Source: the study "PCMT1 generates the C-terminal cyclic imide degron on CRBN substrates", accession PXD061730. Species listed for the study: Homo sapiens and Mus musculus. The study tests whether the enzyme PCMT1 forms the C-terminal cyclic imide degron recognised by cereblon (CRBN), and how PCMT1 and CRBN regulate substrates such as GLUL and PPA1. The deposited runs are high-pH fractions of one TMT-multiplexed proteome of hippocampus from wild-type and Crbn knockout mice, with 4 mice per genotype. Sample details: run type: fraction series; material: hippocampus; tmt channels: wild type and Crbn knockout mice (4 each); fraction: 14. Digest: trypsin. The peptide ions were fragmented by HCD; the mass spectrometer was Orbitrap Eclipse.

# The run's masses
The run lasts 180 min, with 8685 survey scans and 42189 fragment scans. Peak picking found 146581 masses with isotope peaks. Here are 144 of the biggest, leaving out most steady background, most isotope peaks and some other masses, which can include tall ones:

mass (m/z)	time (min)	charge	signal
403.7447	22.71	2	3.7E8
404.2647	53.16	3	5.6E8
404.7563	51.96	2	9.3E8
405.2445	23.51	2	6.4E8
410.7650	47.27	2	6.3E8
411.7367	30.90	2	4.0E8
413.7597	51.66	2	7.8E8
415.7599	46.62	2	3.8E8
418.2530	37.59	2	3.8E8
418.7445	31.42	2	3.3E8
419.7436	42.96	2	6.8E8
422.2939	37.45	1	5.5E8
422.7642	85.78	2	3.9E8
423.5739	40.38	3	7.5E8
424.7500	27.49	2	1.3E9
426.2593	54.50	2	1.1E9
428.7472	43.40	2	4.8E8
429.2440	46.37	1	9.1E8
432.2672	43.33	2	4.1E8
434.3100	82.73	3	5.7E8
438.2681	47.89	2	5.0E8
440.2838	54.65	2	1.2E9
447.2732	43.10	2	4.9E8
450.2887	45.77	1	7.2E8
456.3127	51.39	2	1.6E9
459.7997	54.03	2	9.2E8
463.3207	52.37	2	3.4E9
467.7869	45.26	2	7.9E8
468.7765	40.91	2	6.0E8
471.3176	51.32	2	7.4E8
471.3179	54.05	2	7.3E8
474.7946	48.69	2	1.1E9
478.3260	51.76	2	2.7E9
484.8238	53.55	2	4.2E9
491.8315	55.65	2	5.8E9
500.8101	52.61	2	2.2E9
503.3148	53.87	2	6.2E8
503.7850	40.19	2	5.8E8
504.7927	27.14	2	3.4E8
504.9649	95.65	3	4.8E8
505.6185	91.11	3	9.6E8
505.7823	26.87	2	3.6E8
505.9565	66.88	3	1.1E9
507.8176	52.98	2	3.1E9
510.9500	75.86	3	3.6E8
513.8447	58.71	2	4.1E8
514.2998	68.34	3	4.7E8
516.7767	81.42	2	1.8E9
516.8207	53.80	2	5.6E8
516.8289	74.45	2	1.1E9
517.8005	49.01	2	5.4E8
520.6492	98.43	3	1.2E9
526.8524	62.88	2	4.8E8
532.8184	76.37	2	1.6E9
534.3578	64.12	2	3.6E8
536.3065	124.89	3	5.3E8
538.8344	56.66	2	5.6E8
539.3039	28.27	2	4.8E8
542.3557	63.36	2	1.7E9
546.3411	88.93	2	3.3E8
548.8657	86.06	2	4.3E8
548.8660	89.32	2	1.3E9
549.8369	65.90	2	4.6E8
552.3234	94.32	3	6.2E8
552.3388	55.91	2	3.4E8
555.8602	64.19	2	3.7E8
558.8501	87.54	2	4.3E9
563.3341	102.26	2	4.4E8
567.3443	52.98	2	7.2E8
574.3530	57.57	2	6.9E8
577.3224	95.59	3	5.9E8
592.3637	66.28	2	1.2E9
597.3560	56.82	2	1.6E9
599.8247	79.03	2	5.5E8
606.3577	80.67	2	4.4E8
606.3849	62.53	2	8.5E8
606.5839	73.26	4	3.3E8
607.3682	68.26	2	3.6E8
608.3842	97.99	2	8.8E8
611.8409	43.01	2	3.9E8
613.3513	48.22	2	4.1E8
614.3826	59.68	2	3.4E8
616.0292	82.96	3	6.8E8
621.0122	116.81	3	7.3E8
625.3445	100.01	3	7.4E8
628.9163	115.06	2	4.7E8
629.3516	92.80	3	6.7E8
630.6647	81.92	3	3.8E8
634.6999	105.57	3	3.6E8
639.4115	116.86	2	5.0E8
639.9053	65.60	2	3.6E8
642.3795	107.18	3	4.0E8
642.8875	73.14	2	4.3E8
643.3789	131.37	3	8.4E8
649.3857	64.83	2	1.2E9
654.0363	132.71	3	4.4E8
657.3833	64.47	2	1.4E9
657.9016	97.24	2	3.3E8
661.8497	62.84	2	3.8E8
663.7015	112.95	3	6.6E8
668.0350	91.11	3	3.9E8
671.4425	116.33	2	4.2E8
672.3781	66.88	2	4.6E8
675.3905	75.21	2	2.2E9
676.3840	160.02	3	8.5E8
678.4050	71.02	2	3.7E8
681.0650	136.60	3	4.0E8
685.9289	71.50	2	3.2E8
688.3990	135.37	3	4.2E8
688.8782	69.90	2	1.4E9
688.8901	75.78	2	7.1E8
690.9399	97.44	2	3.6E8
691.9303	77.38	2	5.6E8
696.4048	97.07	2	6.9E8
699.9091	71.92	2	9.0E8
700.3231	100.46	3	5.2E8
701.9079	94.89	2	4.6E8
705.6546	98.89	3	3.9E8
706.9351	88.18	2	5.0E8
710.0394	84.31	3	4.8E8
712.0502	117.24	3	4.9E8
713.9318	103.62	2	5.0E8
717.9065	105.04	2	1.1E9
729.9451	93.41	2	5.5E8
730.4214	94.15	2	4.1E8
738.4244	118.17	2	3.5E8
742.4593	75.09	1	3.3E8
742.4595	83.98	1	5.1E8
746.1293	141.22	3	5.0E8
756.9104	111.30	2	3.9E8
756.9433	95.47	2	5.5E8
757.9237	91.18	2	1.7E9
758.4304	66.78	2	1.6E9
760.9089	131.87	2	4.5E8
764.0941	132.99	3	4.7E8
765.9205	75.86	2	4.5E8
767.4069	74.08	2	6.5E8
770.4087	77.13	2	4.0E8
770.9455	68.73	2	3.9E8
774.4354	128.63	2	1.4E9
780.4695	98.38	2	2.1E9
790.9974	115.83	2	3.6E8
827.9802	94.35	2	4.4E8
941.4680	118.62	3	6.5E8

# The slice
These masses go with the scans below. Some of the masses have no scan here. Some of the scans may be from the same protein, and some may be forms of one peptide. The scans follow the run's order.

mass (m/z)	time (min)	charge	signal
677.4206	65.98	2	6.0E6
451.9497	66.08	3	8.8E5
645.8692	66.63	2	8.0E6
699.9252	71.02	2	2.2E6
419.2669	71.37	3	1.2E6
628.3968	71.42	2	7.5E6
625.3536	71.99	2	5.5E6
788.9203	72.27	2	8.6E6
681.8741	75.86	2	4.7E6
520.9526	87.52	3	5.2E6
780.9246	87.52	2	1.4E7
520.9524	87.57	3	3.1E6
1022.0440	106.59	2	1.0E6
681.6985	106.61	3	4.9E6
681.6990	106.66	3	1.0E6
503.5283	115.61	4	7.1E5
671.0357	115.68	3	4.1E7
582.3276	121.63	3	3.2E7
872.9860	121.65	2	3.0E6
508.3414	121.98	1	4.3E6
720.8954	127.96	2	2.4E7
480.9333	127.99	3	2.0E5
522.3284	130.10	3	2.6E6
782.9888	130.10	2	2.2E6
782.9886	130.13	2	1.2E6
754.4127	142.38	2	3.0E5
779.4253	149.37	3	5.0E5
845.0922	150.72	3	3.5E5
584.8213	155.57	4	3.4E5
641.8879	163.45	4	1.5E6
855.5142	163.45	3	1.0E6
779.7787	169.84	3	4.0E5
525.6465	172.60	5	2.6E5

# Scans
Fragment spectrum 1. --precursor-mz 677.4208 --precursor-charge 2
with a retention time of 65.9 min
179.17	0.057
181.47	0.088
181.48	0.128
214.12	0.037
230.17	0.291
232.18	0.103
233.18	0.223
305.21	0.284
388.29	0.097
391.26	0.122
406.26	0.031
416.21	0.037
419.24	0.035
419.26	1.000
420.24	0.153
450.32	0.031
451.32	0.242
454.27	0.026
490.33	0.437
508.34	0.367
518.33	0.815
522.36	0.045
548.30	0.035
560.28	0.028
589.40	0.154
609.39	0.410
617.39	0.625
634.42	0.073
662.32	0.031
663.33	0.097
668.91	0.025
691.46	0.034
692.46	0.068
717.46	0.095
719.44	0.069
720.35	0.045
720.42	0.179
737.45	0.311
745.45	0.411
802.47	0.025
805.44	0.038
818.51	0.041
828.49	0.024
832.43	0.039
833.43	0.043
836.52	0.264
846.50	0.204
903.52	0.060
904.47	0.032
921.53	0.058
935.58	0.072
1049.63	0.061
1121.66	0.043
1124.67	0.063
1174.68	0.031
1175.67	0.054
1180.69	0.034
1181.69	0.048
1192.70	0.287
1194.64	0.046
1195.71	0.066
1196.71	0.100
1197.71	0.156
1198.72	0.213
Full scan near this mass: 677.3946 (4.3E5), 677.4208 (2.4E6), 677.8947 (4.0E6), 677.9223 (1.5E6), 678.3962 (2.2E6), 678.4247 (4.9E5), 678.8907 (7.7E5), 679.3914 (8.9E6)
Match: [+304.2071]-NVVQTGK[+304.2071] (very strong, 99%)
Source protein: Late secretory pathway protein AVL9 homolog (Avl9, Q80U56)
Peak labels: 451.32 (y1) | 508.34 (y2) | 609.39 (y3) | 737.45 (y4) | 836.52 (y5) | 935.58 (y6) | 419.26 (b1) | 518.33 (b2) | 617.39 (b3) | 745.45 (b4) | 846.50 (b5) | 903.52 (b6) | 719.44 (y4-H2O) | 720.42 (y4-NH3) | 818.51 (y5-H2O) | 828.49 (b5-H2O) | 391.26 (a1) | 490.33 (a2) | 589.40 (a3) | 717.46 (a4) | 668.91 (p-NH3²⁺) | 305.21 (tag ion)

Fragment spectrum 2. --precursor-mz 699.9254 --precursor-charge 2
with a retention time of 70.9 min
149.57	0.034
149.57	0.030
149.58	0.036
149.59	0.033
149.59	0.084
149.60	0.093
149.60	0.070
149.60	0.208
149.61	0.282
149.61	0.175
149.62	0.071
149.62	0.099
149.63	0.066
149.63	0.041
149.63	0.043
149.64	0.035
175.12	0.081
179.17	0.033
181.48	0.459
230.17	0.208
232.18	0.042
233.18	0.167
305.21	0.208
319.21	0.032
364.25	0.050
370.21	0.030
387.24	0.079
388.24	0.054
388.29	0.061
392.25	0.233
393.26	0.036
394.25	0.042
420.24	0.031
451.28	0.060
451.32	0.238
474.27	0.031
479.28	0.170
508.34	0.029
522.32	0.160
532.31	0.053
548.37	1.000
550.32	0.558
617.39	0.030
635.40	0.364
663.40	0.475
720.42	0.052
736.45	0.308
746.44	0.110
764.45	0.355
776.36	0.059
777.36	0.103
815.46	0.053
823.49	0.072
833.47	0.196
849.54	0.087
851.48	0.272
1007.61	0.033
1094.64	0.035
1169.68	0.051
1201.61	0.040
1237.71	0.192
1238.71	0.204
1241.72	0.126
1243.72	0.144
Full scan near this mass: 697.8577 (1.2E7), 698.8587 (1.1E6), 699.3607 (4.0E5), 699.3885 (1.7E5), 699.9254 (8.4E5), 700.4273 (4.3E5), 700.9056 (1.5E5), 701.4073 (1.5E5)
Match: [+304.2071]-SGTLLDGK[+304.2071] (weak, 50%); other (weak, 50%)
Source protein: Kinesin-like protein KIF1B (Kif1b, Q60575), if the peptide is right
Peak labels: 451.32 (y1) | 508.34 (y2) | 736.45 (y4) | 849.54 (y5) | 1007.61 (y7) | 392.25 (b1) | 550.32 (b3) | 663.40 (b4) | 532.31 (b3-H2O) | 364.25 (a1) | 522.32 (a3) | 635.40 (a4) | 305.21 (tag ion)

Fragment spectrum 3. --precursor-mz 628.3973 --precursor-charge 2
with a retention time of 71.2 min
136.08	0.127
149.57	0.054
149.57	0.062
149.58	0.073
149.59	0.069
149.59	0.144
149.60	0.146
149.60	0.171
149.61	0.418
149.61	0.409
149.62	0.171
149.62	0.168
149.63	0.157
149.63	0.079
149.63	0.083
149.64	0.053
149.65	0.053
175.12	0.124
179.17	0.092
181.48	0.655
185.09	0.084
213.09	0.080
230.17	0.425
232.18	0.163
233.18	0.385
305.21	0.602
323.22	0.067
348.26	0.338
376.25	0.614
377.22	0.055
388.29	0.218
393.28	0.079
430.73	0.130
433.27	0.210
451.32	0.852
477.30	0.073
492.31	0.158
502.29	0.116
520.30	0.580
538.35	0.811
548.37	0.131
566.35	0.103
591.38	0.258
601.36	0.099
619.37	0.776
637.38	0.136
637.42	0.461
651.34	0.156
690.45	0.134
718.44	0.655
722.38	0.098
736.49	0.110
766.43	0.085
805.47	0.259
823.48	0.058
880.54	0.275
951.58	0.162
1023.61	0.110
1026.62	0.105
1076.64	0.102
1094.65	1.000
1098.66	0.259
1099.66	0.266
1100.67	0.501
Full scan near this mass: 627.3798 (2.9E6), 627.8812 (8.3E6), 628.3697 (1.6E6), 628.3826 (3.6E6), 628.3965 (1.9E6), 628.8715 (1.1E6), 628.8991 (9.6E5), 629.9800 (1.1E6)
Match: [+304.2071]-AGSVVSK[+304.2071] (very strong, 99%)
Source protein: Kinesin-like protein KIF1B (Kif1b, Q60575)
Peak labels: 451.32 (y1) | 538.35 (y2) | 637.42 (y3) | 736.49 (y4) | 880.54 (y6) | 376.25 (b1) | 433.27 (b2) | 520.30 (b3) | 619.37 (b4) | 718.44 (b5) | 805.47 (b6) | 502.29 (b3-H2O) | 601.36 (b4-H2O) | 348.26 (a1) | 492.31 (a3) | 591.38 (a4) | 690.45 (a5) | 305.21 (tag ion)

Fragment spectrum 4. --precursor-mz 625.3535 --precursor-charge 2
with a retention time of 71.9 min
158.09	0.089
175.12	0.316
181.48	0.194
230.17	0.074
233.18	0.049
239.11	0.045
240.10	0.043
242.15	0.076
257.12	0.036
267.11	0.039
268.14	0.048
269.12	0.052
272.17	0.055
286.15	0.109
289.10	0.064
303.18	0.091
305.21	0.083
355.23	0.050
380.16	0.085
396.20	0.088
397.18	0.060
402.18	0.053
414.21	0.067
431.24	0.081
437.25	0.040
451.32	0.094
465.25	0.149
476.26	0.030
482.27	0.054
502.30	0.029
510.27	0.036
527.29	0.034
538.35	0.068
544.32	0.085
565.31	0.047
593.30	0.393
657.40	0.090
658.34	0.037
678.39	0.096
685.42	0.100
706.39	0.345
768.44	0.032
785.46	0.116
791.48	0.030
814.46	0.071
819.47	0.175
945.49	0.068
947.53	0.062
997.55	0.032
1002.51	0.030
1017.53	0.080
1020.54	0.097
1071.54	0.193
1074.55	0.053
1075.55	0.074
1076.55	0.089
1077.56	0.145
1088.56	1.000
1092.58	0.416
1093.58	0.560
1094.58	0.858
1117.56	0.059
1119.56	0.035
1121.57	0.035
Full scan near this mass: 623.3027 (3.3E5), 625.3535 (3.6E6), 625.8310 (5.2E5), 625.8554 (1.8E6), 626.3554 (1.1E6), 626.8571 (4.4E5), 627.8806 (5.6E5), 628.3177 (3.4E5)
Match: [+304.2071]-C[+57.0215]QLLQQR (strong, 85%); [+304.2071]-C[+57.0215]QILQQR (very weak, 15%)
Source protein: Hsp70-binding protein 1 (Hspbp1, Q99P31) (or a close relative)
Peak labels for the first candidate: 175.12 (y1) | 303.18 (y2) | 431.24 (y3) | 544.32 (y4) | 657.40 (y5) | 785.46 (y6) | 465.25 (b1) | 593.30 (b2) | 706.39 (b3) | 819.47 (b4) | 947.53 (b5) | 158.09 (y1-NH3) | 286.15 (y2-NH3) | 414.21 (y3-NH3) | 527.29 (y4-NH3) | 768.44 (y6-NH3) | 437.25 (a1) | 565.31 (a2) | 678.39 (a3) | 791.48 (a4) | 355.23 (internal-QLL) | 305.21 (tag ion)

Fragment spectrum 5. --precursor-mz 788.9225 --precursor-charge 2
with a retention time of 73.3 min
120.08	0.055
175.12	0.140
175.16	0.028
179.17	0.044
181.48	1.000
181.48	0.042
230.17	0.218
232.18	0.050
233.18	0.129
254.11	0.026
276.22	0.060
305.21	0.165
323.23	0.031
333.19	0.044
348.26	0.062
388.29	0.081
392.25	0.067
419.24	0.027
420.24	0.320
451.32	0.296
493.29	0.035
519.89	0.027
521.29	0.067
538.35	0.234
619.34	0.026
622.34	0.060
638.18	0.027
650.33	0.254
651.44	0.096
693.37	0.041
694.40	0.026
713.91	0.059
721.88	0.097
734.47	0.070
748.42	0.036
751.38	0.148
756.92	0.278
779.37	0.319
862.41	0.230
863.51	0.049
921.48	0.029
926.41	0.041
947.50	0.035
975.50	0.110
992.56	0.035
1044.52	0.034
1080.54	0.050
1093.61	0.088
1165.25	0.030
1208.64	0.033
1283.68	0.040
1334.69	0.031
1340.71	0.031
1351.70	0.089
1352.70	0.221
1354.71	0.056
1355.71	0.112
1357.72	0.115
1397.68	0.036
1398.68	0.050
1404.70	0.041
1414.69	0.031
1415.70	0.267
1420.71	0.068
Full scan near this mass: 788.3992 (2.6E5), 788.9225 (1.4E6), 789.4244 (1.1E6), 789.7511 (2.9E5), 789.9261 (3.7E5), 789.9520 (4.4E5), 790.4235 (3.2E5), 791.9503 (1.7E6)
Match: [+304.2071]-DTEEM[+15.9949]LSK[+304.2071] (very strong, 99%)
Source protein: Charged multivesicular body protein 4b (Chmp4b, Q9D8B3)
Peak labels: 451.32 (y1) | 538.35 (y2) | 651.44 (y3) | 420.24 (b1) | 521.29 (b2) | 650.33 (b3) | 779.37 (b4) | 926.41 (b5) | 734.47 (y4-CH4SO) | 863.51 (y5-CH4SO) | 992.56 (y6-CH4SO) | 1093.61 (y7-CH4SO) | 862.41 (b5-CH4SO) | 975.50 (b6-CH4SO) | 392.25 (a1) | 493.29 (a2) | 622.34 (a3) | 751.38 (a4) | 756.92 (p-CH4SO²⁺) | 305.21 (tag ion)

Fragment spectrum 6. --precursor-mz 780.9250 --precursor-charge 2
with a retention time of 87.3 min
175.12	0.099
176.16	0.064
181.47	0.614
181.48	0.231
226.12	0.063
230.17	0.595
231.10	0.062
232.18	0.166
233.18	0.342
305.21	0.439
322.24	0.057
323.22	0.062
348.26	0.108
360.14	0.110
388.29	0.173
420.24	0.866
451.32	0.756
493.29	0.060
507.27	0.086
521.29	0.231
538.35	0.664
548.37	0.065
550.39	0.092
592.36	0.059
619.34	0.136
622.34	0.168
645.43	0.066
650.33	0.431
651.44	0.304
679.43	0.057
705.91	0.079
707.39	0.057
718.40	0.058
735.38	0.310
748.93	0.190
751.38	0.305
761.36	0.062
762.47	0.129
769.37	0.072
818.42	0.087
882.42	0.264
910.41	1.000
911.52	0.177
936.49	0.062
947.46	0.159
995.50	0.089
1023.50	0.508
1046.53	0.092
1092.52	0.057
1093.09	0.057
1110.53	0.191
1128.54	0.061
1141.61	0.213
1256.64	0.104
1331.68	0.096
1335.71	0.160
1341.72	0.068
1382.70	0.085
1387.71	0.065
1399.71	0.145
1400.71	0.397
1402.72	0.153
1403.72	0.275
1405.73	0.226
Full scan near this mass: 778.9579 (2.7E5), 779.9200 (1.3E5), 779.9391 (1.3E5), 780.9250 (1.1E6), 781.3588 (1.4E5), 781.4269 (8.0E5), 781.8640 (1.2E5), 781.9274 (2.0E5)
Relative to scan 5, this peptide measures about 16.00 Da lighter. Recurring here: scan 5's b1, b2, b3, y1, y2 and y3. Moved by the same mass: that scan's b5 to 910.41.
Match: [+304.2071]-DTEEMLSK[+304.2071] (strong, 95%)
Source protein: Charged multivesicular body protein 4b (Chmp4b, Q9D8B3)
Peak labels: 451.32 (y1) | 538.35 (y2) | 651.44 (y3) | 911.52 (y5) | 1141.61 (y7) | 420.24 (b1) | 521.29 (b2) | 650.33 (b3) | 910.41 (b5) | 1023.50 (b6) | 1110.53 (b7) | 761.36 (b4-H2O) | 1092.52 (b7-H2O) | 493.29 (a2) | 622.34 (a3) | 882.42 (a5) | 995.50 (a6) | 231.10 (internal-TE) | 360.14 (internal-TEE) | 305.21 (tag ion)

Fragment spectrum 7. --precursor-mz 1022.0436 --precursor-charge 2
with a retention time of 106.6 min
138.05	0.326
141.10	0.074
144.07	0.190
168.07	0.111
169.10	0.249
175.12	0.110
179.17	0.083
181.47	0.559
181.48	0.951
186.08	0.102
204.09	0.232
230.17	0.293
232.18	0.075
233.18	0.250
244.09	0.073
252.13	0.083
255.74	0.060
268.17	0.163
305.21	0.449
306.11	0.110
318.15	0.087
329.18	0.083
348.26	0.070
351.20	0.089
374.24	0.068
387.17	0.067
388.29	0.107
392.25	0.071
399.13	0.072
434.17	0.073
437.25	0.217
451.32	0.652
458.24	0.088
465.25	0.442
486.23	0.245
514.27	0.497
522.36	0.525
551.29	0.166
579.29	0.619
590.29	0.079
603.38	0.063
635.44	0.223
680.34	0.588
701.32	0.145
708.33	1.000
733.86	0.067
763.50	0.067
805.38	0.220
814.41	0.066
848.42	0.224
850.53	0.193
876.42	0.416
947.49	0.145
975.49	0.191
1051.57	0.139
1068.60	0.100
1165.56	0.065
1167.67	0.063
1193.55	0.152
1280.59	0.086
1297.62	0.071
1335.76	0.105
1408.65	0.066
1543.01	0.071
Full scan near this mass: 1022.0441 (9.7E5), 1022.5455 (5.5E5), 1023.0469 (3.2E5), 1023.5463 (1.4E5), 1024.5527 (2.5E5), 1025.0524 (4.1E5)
Match: [+304.2071]-C[+57.0215]NEPAVW[+31.9898]SQLAK[+304.2071] (strong, 90%)
Source protein: Clathrin heavy chain 1 (Cltc, Q68FD5)
Peak labels: 451.32 (y1) | 522.36 (y2) | 635.44 (y3) | 763.50 (y4) | 850.53 (y5) | 1068.60 (y6) | 1167.67 (y7) | 1335.76 (y9) | 465.25 (b1) | 579.29 (b2) | 708.33 (b3) | 805.38 (b4) | 876.42 (b5) | 975.49 (b6) | 1193.55 (b7) | 1280.59 (b8) | 1408.65 (b9) | 1051.57 (y6-NH3) | 437.25 (a1) | 551.29 (a2) | 680.34 (a3) | 848.42 (a5) | 947.49 (a6) | 1165.56 (a7) | 141.10 (internal-PA-CO) | 169.10 (internal-PA) | 244.09 (internal-NE) | 268.17 (internal-PAV) | 306.11 (internal-W[+31.9898]S) | 318.15 (internal-VW[+31.9898]) | 329.18 (internal-SQL) | 434.17 (internal-W[+31.9898]SQ) | 486.23 (internal-PAVW[+31.9898]) | 701.32 (internal-PAVW[+31.9898]SQ) | 305.21 (tag ion)

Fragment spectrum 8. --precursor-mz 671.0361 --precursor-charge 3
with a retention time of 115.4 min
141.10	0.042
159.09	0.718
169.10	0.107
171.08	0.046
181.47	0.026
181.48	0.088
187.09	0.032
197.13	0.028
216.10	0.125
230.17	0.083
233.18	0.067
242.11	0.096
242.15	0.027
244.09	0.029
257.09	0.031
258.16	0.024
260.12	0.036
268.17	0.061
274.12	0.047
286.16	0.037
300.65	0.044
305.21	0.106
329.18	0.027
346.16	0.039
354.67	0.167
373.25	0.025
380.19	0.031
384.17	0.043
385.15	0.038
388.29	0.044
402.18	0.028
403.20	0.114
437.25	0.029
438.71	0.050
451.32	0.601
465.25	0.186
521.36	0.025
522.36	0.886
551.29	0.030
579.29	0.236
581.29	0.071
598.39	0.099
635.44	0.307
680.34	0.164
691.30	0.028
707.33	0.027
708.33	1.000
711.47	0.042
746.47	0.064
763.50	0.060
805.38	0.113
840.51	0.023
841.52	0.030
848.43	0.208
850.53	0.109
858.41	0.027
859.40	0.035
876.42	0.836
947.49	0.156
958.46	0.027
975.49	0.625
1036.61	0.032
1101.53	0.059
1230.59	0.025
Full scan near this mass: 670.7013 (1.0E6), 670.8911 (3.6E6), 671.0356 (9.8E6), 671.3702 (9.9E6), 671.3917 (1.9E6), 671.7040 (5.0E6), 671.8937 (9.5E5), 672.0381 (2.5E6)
Against scan 7, this peptide measures about 31.99 Da lighter. Recurring here: that scan's b4, b5, b6, y1, y2, y3, y4 and y5. Moved by the same mass: that scan's y6 to 1036.61.
Match: [+304.2071]-C[+57.0215]NEPAVWSQLAK[+304.2071] (very strong, 99%)
Source protein: Clathrin heavy chain 1 (Cltc, Q68FD5)
Peak labels: 451.32 (y1) | 522.36 (y2) | 635.44 (y3) | 763.50 (y4) | 850.53 (y5) | 1036.61 (y6) | 465.25 (b1) | 579.29 (b2) | 708.33 (b3) | 805.38 (b4) | 876.42 (b5) | 975.49 (b6) | 746.47 (y4-NH3) | 691.30 (b3-NH3) | 858.41 (b5-H2O) | 859.40 (b5-NH3) | 958.46 (b6-NH3) | 1230.59 (b8-H2O) | 437.25 (a1) | 551.29 (a2) | 680.34 (a3) | 848.43 (a5) | 947.49 (a6) | 141.10 (internal-PA-CO) | 169.10 (internal-PA) | 216.10 (internal-SQ) | 242.15 (internal-QL) | 244.09 (internal-NE) | 258.16 (internal-VW-CO) | 268.17 (internal-PAV) | 274.12 (internal-WS) | 286.16 (internal-VW) | 329.18 (internal-SQL) | 384.17 (internal-WSQ-H2O) | 402.18 (internal-WSQ) | 159.09 (imm. W) | 305.21 (tag ion)

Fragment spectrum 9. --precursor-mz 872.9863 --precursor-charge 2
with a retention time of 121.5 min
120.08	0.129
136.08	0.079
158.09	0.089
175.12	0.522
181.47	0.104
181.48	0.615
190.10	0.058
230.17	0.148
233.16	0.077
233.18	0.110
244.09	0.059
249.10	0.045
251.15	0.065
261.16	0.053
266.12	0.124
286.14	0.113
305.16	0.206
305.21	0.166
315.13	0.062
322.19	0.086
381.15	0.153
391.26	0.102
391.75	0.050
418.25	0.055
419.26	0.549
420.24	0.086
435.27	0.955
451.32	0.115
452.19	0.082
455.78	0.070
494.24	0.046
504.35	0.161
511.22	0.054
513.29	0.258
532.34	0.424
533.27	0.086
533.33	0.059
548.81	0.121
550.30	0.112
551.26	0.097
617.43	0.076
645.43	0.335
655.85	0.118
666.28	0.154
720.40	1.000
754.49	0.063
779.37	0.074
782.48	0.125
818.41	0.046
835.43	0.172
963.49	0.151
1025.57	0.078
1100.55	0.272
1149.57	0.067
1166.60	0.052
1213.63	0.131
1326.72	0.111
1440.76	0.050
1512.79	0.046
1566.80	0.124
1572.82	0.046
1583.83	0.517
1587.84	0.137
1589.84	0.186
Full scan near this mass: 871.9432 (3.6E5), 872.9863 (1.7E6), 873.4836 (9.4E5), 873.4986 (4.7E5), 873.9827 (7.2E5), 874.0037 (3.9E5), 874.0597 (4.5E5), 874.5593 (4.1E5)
Match: [+304.2071]-NLLHQDAVDLFR (very strong, 99%)
Source protein: Synaptojanin-2-binding protein (Synj2bp, Q9D6K5)
Peak labels: 175.12 (y1) | 322.19 (y2) | 435.27 (y3) | 550.30 (y4) | 720.40 (y6) | 835.43 (y7) | 963.49 (y8) | 1100.55 (y9) | 1213.63 (y10) | 1326.72 (y11) | 419.26 (b1) | 532.34 (b2) | 645.43 (b3) | 782.48 (b4) | 1025.57 (b6) | 513.29 (b6²⁺) | 548.81 (b7²⁺) | 655.85 (b9²⁺) | 158.09 (y1-NH3) | 305.16 (y2-NH3) | 418.25 (y3-NH3) | 533.27 (y4-NH3) | 818.41 (y7-NH3) | 391.26 (a1) | 504.35 (a2) | 617.43 (a3) | 754.49 (a4) | 233.16 (internal-LF-CO) | 244.09 (internal-QD) | 251.15 (internal-LH) | 261.16 (internal-LF) | 266.12 (internal-HQ) | 286.14 (internal-DAV) | 315.13 (internal-QDA) | 381.15 (internal-HQD) | 452.19 (internal-HQDA) | 494.24 (internal-LHQD) | 120.08 (imm. F) | 305.21 (tag ion)

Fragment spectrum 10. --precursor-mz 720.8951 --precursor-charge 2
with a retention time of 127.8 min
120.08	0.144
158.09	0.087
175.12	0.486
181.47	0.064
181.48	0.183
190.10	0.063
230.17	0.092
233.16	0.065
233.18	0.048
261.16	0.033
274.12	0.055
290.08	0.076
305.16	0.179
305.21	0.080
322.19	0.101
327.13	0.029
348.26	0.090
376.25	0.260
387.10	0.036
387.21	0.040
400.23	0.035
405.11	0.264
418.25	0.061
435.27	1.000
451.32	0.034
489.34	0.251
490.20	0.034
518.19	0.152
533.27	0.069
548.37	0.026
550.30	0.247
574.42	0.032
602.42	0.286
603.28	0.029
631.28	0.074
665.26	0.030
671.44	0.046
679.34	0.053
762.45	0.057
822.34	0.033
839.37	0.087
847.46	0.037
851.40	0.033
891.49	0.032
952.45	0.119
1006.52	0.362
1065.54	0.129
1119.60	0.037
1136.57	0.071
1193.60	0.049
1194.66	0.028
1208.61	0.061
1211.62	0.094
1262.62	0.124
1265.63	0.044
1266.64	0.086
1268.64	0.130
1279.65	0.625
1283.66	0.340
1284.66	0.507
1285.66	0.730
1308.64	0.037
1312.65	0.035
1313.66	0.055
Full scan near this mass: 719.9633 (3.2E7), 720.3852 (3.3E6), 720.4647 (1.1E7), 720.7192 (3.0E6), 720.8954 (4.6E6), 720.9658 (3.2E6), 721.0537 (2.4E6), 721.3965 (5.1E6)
Match: [+304.2071]-ALLC[+57.0215]EDLFR (very strong, 99%)
Source protein: Fatty-acid amide hydrolase 1 (Faah, O08914)
Peak labels: 175.12 (y1) | 322.19 (y2) | 435.27 (y3) | 550.30 (y4) | 679.34 (y5) | 839.37 (y6) | 952.45 (y7) | 1065.54 (y8) | 533.27 (y8²⁺) | 376.25 (b1) | 489.34 (b2) | 602.42 (b3) | 762.45 (b4) | 891.49 (b5) | 1006.52 (b6) | 1119.60 (b7) | 158.09 (y1-NH3) | 305.16 (y2-NH3) | 418.25 (y3-NH3) | 822.34 (y6-NH3) | 348.26 (a1) | 574.42 (a3) | 233.16 (internal-LF-CO) | 261.16 (internal-LF) | 274.12 (internal-LC[+57.0215]) | 290.08 (internal-C[+57.0215]E) | 387.10 (internal-C[+57.0215]ED-H2O) | 387.21 (internal-LLC[+57.0215]) | 405.11 (internal-C[+57.0215]ED) | 518.19 (internal-LC[+57.0215]ED) | 120.08 (imm. F) | 305.21 (tag ion)

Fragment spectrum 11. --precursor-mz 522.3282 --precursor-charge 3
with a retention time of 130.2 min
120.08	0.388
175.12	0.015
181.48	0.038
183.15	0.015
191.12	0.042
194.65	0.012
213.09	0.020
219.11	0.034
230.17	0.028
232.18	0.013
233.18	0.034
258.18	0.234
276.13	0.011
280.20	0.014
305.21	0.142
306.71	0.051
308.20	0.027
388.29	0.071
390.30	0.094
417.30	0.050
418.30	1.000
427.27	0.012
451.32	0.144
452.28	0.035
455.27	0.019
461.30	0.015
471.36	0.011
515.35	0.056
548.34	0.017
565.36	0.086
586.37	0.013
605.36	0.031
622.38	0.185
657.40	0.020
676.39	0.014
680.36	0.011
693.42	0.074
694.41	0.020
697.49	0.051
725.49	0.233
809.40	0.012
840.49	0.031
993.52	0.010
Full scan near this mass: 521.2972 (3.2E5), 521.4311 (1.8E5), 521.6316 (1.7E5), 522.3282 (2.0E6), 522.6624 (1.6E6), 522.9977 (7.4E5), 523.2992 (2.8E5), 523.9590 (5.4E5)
Match: [+304.2071]-LPPIFAGNK[+304.2071] (very strong, 99%)
Source protein: Epidermal growth factor receptor kinase substrate 8-like protein 2 (Eps8l2, Q99K30)
Peak labels: 451.32 (y1) | 565.36 (y2) | 622.38 (y3) | 693.42 (y4) | 840.49 (y5) | 418.30 (b1) | 515.35 (b2) | 725.49 (b4) | 548.34 (y2-NH3) | 605.36 (y3-NH3) | 676.39 (y4-NH3) | 390.30 (a1) | 697.49 (a4) | 191.12 (internal-FA-CO) | 219.11 (internal-FA) | 276.13 (internal-FAG) | 308.20 (internal-PPI) | 455.27 (internal-PPIF) | 120.08 (imm. F) | 305.21 (tag ion)

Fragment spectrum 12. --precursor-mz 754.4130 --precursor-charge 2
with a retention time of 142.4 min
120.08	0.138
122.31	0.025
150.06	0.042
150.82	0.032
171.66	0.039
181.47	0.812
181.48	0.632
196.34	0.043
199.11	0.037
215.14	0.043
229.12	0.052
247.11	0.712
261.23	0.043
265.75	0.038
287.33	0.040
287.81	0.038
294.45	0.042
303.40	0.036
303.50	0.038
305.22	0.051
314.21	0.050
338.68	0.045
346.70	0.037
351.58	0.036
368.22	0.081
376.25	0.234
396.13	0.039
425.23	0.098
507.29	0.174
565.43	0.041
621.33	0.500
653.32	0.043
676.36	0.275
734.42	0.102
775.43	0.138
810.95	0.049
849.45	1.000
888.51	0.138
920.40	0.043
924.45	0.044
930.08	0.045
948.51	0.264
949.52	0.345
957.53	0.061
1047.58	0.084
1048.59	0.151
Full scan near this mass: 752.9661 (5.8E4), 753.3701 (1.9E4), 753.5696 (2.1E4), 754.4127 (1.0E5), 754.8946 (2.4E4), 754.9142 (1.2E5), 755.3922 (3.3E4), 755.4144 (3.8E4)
Match: [+304.2071]-AMNLDVVLTPM (very strong, 99%)
Source protein: Fatty-acid amide hydrolase 1 (Faah, O08914)
Peak labels: 150.06 (y1) | 247.11 (y2) | 376.25 (b1) | 507.29 (b2) | 621.33 (b3) | 734.42 (b4) | 849.45 (b5) | 948.51 (b6) | 1047.58 (b7) | 199.11 (internal-TP) | 215.14 (internal-LT) | 229.12 (internal-LD) | 314.21 (internal-VLT) | 305.22 (tag ion)

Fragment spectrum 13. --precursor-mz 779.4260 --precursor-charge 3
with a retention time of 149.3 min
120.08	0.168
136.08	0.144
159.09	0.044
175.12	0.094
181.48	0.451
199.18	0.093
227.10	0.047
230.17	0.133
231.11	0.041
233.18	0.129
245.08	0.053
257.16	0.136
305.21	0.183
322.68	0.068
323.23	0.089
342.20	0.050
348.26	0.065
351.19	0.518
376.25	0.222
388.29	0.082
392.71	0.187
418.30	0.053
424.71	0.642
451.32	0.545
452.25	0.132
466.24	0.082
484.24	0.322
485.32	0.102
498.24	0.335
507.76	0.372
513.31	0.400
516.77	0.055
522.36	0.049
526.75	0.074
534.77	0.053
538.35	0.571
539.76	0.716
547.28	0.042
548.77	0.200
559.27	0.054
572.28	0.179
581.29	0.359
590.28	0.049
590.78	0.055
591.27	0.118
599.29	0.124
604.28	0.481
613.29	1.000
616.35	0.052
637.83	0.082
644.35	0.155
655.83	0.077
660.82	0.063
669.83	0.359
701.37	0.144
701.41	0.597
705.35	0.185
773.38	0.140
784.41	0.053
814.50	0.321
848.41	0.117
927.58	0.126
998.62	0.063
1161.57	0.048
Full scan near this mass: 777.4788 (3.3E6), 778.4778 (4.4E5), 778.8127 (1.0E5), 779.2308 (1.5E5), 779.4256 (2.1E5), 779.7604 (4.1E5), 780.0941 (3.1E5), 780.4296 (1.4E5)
Match: [+304.2071]-AHMGM[+15.9949]FTELAILYSK[+304.2071] (very strong, 99%)
Source protein: Clathrin heavy chain 1 (Cltc, Q68FD5) (or a close relative)
Peak labels: 451.32 (y1) | 538.35 (y2) | 701.41 (y3) | 814.50 (y4) | 927.58 (y5) | 998.62 (y6) | 376.25 (b1) | 513.31 (b2) | 257.16 (b2²⁺) | 644.35 (b3) | 322.68 (b3²⁺) | 701.37 (b4) | 351.19 (b4²⁺) | 848.41 (b5) | 424.71 (b5²⁺) | 498.24 (b6²⁺) | 548.77 (b7²⁺) | 613.29 (b8²⁺) | 669.83 (b9²⁺) | 705.35 (b10²⁺) | 342.20 (y3-H2O²⁺) | 784.41 (b5-CH4SO) | 539.76 (b7-H2O²⁺) | 1161.57 (b8-CH4SO) | 604.28 (b8-H2O²⁺) | 660.82 (b9-H2O²⁺) | 348.26 (a1) | 485.32 (a2) | 616.35 (a3) | 120.08 (imm. F) | 136.08 (imm. Y) | 305.21 (tag ion)

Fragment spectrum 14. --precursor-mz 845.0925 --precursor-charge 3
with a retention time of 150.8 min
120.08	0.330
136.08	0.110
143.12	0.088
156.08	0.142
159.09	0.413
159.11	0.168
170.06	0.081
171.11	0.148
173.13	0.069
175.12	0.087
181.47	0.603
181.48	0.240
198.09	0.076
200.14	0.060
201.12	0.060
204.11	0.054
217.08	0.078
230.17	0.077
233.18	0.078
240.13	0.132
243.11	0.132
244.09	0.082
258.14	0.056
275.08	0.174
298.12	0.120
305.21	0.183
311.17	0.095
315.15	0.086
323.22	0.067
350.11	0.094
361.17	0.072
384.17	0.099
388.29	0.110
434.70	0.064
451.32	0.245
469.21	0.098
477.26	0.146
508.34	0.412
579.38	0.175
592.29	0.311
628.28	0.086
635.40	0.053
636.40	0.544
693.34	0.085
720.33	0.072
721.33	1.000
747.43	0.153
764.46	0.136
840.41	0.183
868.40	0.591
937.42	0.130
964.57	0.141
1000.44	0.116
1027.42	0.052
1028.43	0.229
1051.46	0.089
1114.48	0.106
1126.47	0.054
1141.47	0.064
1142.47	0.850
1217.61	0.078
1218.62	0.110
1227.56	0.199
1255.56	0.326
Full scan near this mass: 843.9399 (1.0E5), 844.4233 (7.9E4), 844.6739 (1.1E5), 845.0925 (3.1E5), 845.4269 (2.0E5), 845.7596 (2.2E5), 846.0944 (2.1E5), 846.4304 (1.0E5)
Match: [+304.2071]-GDDEFC[+57.0215]NIWQSLQGAGK[+304.2071] (very strong, 99%)
Source protein: 5'-3' exoribonuclease 1 (Xrn1, F8VQ87)
Peak labels: 451.32 (y1) | 508.34 (y2) | 579.38 (y3) | 636.40 (y4) | 764.46 (y5) | 964.57 (y7) | 477.26 (b2) | 592.29 (b3) | 721.33 (b4) | 868.40 (b5) | 1028.43 (b6) | 1142.47 (b7) | 1255.56 (b8) | 747.43 (y5-NH3) | 693.34 (a4) | 840.41 (a5) | 1000.44 (a6) | 1114.48 (a7) | 1227.56 (a8) | 173.13 (internal-SL-CO) | 201.12 (internal-SL) | 275.08 (internal-C[+57.0215]N) | 315.15 (internal-WQ) | 120.08 (imm. F) | 159.09 (imm. W) | 305.21 (tag ion)

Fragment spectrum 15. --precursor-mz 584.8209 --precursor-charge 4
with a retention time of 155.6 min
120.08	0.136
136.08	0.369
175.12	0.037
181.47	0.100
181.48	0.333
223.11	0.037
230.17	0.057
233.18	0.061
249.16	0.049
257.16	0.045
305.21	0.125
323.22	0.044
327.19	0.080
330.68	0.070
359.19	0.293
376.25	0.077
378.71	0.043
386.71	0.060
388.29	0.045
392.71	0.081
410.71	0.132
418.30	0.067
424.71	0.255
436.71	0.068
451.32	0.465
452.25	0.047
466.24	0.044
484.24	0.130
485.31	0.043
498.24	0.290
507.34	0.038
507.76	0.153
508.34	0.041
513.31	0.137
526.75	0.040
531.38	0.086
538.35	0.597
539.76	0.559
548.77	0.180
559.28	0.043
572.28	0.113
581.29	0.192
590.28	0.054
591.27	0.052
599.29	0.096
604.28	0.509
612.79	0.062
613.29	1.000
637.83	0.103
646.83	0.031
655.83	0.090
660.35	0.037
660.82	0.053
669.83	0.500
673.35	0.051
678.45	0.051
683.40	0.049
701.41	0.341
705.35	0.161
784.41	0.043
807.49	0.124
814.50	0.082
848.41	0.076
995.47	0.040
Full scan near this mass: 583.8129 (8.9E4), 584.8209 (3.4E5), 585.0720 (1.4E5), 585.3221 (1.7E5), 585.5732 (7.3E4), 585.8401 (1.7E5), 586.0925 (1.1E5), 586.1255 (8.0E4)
Same neutral mass as scan 13, in a different charge state, but 6 min later. A modification may sit on another residue here, which would move the fragments between the two sites. The peaks in common include that scan's b7²⁺, b8²⁺, b9²⁺, b10²⁺, y1, y2, y3 and y4.
Match: [+304.2071]-AHM[+15.9949]GMFTELAILYSK[+304.2071] (very strong, 99%)
Source protein: Clathrin heavy chain 1 (Cltc, Q68FD5) (or a close relative)
Peak labels: 451.32 (y1) | 538.35 (y2) | 701.41 (y3) | 814.50 (y4) | 376.25 (b1) | 513.31 (b2) | 257.16 (b2²⁺) | 660.35 (b3) | 330.68 (b3²⁺) | 359.19 (b4²⁺) | 848.41 (b5) | 424.71 (b5²⁺) | 995.47 (b6) | 498.24 (b6²⁺) | 548.77 (b7²⁺) | 613.29 (b8²⁺) | 669.83 (b9²⁺) | 705.35 (b10²⁺) | 683.40 (y3-H2O) | 784.41 (b5-CH4SO) | 539.76 (b7-H2O²⁺) | 604.28 (b8-H2O²⁺) | 660.82 (b9-H2O²⁺) | 485.31 (a2) | 120.08 (imm. F) | 136.08 (imm. Y) | 305.21 (tag ion)

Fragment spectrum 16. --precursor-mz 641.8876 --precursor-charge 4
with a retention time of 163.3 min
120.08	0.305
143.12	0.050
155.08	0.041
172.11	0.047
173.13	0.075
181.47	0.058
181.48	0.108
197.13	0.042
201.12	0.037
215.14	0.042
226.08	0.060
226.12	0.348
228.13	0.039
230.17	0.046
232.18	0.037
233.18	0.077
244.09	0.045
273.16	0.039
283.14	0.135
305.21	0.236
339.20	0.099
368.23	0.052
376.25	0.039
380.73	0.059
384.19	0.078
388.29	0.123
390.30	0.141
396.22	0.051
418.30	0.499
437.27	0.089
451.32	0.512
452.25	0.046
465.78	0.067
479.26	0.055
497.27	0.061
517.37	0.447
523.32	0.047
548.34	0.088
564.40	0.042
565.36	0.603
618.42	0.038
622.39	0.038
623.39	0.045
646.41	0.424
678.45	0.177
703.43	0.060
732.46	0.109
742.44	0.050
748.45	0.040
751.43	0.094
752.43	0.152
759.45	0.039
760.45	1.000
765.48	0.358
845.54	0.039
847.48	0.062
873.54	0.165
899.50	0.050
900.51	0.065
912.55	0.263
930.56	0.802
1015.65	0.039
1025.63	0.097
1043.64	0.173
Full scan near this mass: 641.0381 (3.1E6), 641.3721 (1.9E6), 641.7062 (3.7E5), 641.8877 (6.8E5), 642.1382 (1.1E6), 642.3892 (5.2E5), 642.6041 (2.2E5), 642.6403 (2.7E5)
Match: [+304.2071]-IVENLGILTGPQLFSLNK[+304.2071] (very strong, 99%)
Source protein: Epidermal growth factor receptor kinase substrate 8-like protein 2 (Eps8l2, Q99K30)
Peak labels: 451.32 (y1) | 565.36 (y2) | 678.45 (y3) | 765.48 (y4) | 912.55 (y5) | 1025.63 (y6) | 418.30 (b1) | 517.37 (b2) | 646.41 (b3) | 760.45 (b4) | 873.54 (b5) | 930.56 (b6) | 1043.64 (b7) | 548.34 (y2-NH3) | 748.45 (y4-NH3) | 742.44 (b4-H2O) | 390.30 (a1) | 618.42 (a3) | 732.46 (a4) | 845.54 (a5) | 1015.65 (a7) | 155.08 (internal-GP) | 173.13 (internal-SL-CO) | 197.13 (internal-LT-H2O) | 201.12 (internal-SL) | 215.14 (internal-LT) | 226.08 (internal-EN-H2O) | 226.12 (internal-PQ) | 228.13 (internal-NL) | 244.09 (internal-EN) | 283.14 (internal-GPQ) | 339.20 (internal-PQL) | 384.19 (internal-TGPQ) | 396.22 (internal-GPQL) | 120.08 (imm. F) | 305.21 (tag ion)

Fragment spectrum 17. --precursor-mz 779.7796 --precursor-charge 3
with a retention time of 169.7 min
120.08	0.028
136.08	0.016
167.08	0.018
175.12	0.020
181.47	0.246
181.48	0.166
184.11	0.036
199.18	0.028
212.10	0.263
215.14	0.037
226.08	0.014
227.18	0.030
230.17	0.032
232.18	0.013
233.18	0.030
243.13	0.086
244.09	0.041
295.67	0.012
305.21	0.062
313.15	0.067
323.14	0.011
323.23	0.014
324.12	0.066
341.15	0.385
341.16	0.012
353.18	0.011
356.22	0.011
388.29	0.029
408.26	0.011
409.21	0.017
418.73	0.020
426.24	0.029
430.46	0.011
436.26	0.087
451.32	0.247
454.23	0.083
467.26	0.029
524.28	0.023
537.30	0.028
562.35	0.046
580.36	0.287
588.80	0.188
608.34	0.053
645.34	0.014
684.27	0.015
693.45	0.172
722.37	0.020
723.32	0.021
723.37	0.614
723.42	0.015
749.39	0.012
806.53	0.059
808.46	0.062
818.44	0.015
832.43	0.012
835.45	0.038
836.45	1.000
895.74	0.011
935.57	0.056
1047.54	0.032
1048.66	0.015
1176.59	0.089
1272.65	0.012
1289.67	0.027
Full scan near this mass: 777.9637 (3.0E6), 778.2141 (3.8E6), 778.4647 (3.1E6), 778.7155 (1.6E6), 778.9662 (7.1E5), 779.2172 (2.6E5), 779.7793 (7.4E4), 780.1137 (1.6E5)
Match: [+304.2071]-MTADLPNELIELLEK[+304.2071] (very strong, 99%)
Source protein: Clathrin heavy chain 1 (Cltc, Q68FD5) (or a close relative)
Peak labels: 451.32 (y1) | 580.36 (y2) | 693.45 (y3) | 806.53 (y4) | 935.57 (y5) | 1048.66 (y6) | 436.26 (b1) | 537.30 (b2) | 608.34 (b3) | 723.37 (b4) | 836.45 (b5) | 1047.54 (b7) | 1176.59 (b8) | 1289.67 (b9) | 562.35 (y2-H2O) | 818.44 (b5-H2O) | 1272.65 (b9-NH3) | 408.26 (a1) | 808.46 (a5) | 184.11 (internal-PN-CO) | 199.18 (internal-LI-CO) | 212.10 (internal-PN) | 215.14 (internal-EL-CO) | 226.08 (internal-NE-H2O) | 227.18 (internal-LI) | 243.13 (internal-EL) | 244.09 (internal-NE) | 323.14 (internal-PNE-H2O) | 341.15 (internal-PNE) | 356.22 (internal-ELI) | 454.23 (internal-LPNE) | 305.21 (tag ion)

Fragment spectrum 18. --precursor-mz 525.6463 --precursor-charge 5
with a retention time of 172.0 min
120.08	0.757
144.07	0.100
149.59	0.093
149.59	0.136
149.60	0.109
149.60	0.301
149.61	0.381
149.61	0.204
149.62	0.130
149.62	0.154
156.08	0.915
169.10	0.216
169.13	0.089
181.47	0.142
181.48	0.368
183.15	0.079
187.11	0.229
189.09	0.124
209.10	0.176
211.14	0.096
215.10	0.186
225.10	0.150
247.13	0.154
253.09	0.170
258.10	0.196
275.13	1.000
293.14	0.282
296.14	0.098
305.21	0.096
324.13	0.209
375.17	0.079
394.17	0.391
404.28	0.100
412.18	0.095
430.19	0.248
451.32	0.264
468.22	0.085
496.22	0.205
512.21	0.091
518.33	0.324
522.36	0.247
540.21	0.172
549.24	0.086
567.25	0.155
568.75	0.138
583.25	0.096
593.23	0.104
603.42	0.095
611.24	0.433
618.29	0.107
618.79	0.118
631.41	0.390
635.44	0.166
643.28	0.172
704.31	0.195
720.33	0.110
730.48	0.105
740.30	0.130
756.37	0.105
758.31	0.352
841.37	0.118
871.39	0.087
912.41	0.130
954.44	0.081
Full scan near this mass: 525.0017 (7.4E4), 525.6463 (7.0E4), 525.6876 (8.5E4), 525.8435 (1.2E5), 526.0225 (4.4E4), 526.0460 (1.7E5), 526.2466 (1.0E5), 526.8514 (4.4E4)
Match: no reliable match

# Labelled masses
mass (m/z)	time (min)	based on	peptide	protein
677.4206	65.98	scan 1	[+304.2071]-NVVQTGK[+304.2071]	Avl9
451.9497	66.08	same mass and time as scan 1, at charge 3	[+304.2071]-NVVQTGK[+304.2071]	Avl9
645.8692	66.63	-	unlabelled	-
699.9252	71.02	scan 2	[+304.2071]-SGTLLDGK[+304.2071] (uncertain)	Kif1b, if the peptide is right
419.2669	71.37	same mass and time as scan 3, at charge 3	[+304.2071]-AGSVVSK[+304.2071]	Kif1b
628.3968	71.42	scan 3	[+304.2071]-AGSVVSK[+304.2071]	Kif1b
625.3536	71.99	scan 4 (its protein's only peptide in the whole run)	[+304.2071]-C[+57.0215]QLLQQR	Hspbp1 (or a close relative) (rests on one peptide)
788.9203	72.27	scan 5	[+304.2071]-DTEEM[+15.9949]LSK[+304.2071]	Chmp4b
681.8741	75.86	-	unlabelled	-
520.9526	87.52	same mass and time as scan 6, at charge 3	[+304.2071]-DTEEMLSK[+304.2071]	Chmp4b
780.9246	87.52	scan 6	[+304.2071]-DTEEMLSK[+304.2071]	Chmp4b
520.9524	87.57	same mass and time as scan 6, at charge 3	[+304.2071]-DTEEMLSK[+304.2071]	Chmp4b
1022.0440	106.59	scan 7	[+304.2071]-C[+57.0215]NEPAVW[+31.9898]SQLAK[+304.2071]	Cltc
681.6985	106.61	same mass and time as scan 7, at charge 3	[+304.2071]-C[+57.0215]NEPAVW[+31.9898]SQLAK[+304.2071]	Cltc
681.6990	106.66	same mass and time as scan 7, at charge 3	[+304.2071]-C[+57.0215]NEPAVW[+31.9898]SQLAK[+304.2071]	Cltc
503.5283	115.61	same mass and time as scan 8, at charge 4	[+304.2071]-C[+57.0215]NEPAVWSQLAK[+304.2071]	Cltc
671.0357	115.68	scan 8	[+304.2071]-C[+57.0215]NEPAVWSQLAK[+304.2071]	Cltc
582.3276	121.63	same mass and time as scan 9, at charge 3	[+304.2071]-NLLHQDAVDLFR	Synj2bp
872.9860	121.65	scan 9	[+304.2071]-NLLHQDAVDLFR	Synj2bp
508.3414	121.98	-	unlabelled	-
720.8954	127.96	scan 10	[+304.2071]-ALLC[+57.0215]EDLFR	Faah
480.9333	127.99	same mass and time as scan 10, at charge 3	[+304.2071]-ALLC[+57.0215]EDLFR	Faah
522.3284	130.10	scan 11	[+304.2071]-LPPIFAGNK[+304.2071]	Eps8l2
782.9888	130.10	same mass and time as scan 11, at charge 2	[+304.2071]-LPPIFAGNK[+304.2071]	Eps8l2
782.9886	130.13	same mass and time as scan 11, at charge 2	[+304.2071]-LPPIFAGNK[+304.2071]	Eps8l2
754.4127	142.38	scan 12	[+304.2071]-AMNLDVVLTPM	Faah
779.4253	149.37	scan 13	[+304.2071]-AHMGM[+15.9949]FTELAILYSK[+304.2071]	Cltc (or a close relative)
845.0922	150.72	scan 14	[+304.2071]-GDDEFC[+57.0215]NIWQSLQGAGK[+304.2071]	Xrn1
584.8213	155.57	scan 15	[+304.2071]-AHM[+15.9949]GMFTELAILYSK[+304.2071]	Cltc (or a close relative)
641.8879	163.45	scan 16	[+304.2071]-IVENLGILTGPQLFSLNK[+304.2071]	Eps8l2
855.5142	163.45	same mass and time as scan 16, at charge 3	[+304.2071]-IVENLGILTGPQLFSLNK[+304.2071]	Eps8l2
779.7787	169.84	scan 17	[+304.2071]-MTADLPNELIELLEK[+304.2071]	Cltc (or a close relative)
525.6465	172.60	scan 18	unlabelled	-

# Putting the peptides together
- Scans 7, 8, 13, 15 and 17: 3 peptides of Clathrin heavy chain 1 (Cltc, Q68FD5). These scans cover residues 996-1010, 1102-1113 and 1312-1326 of its 1675 residues. 2 of the peptides could also come from a close relative.
- Scans 10 and 12: 2 peptides of Fatty-acid amide hydrolase 1 (Faah, O08914). These scans cover residues 296-304 and 464-474 of its 579 residues.
- Scans 11 and 16: 2 peptides of Epidermal growth factor receptor kinase substrate 8-like protein 2 (Eps8l2, Q99K30). These scans cover residues 578-586 and 649-666 of its 729 residues.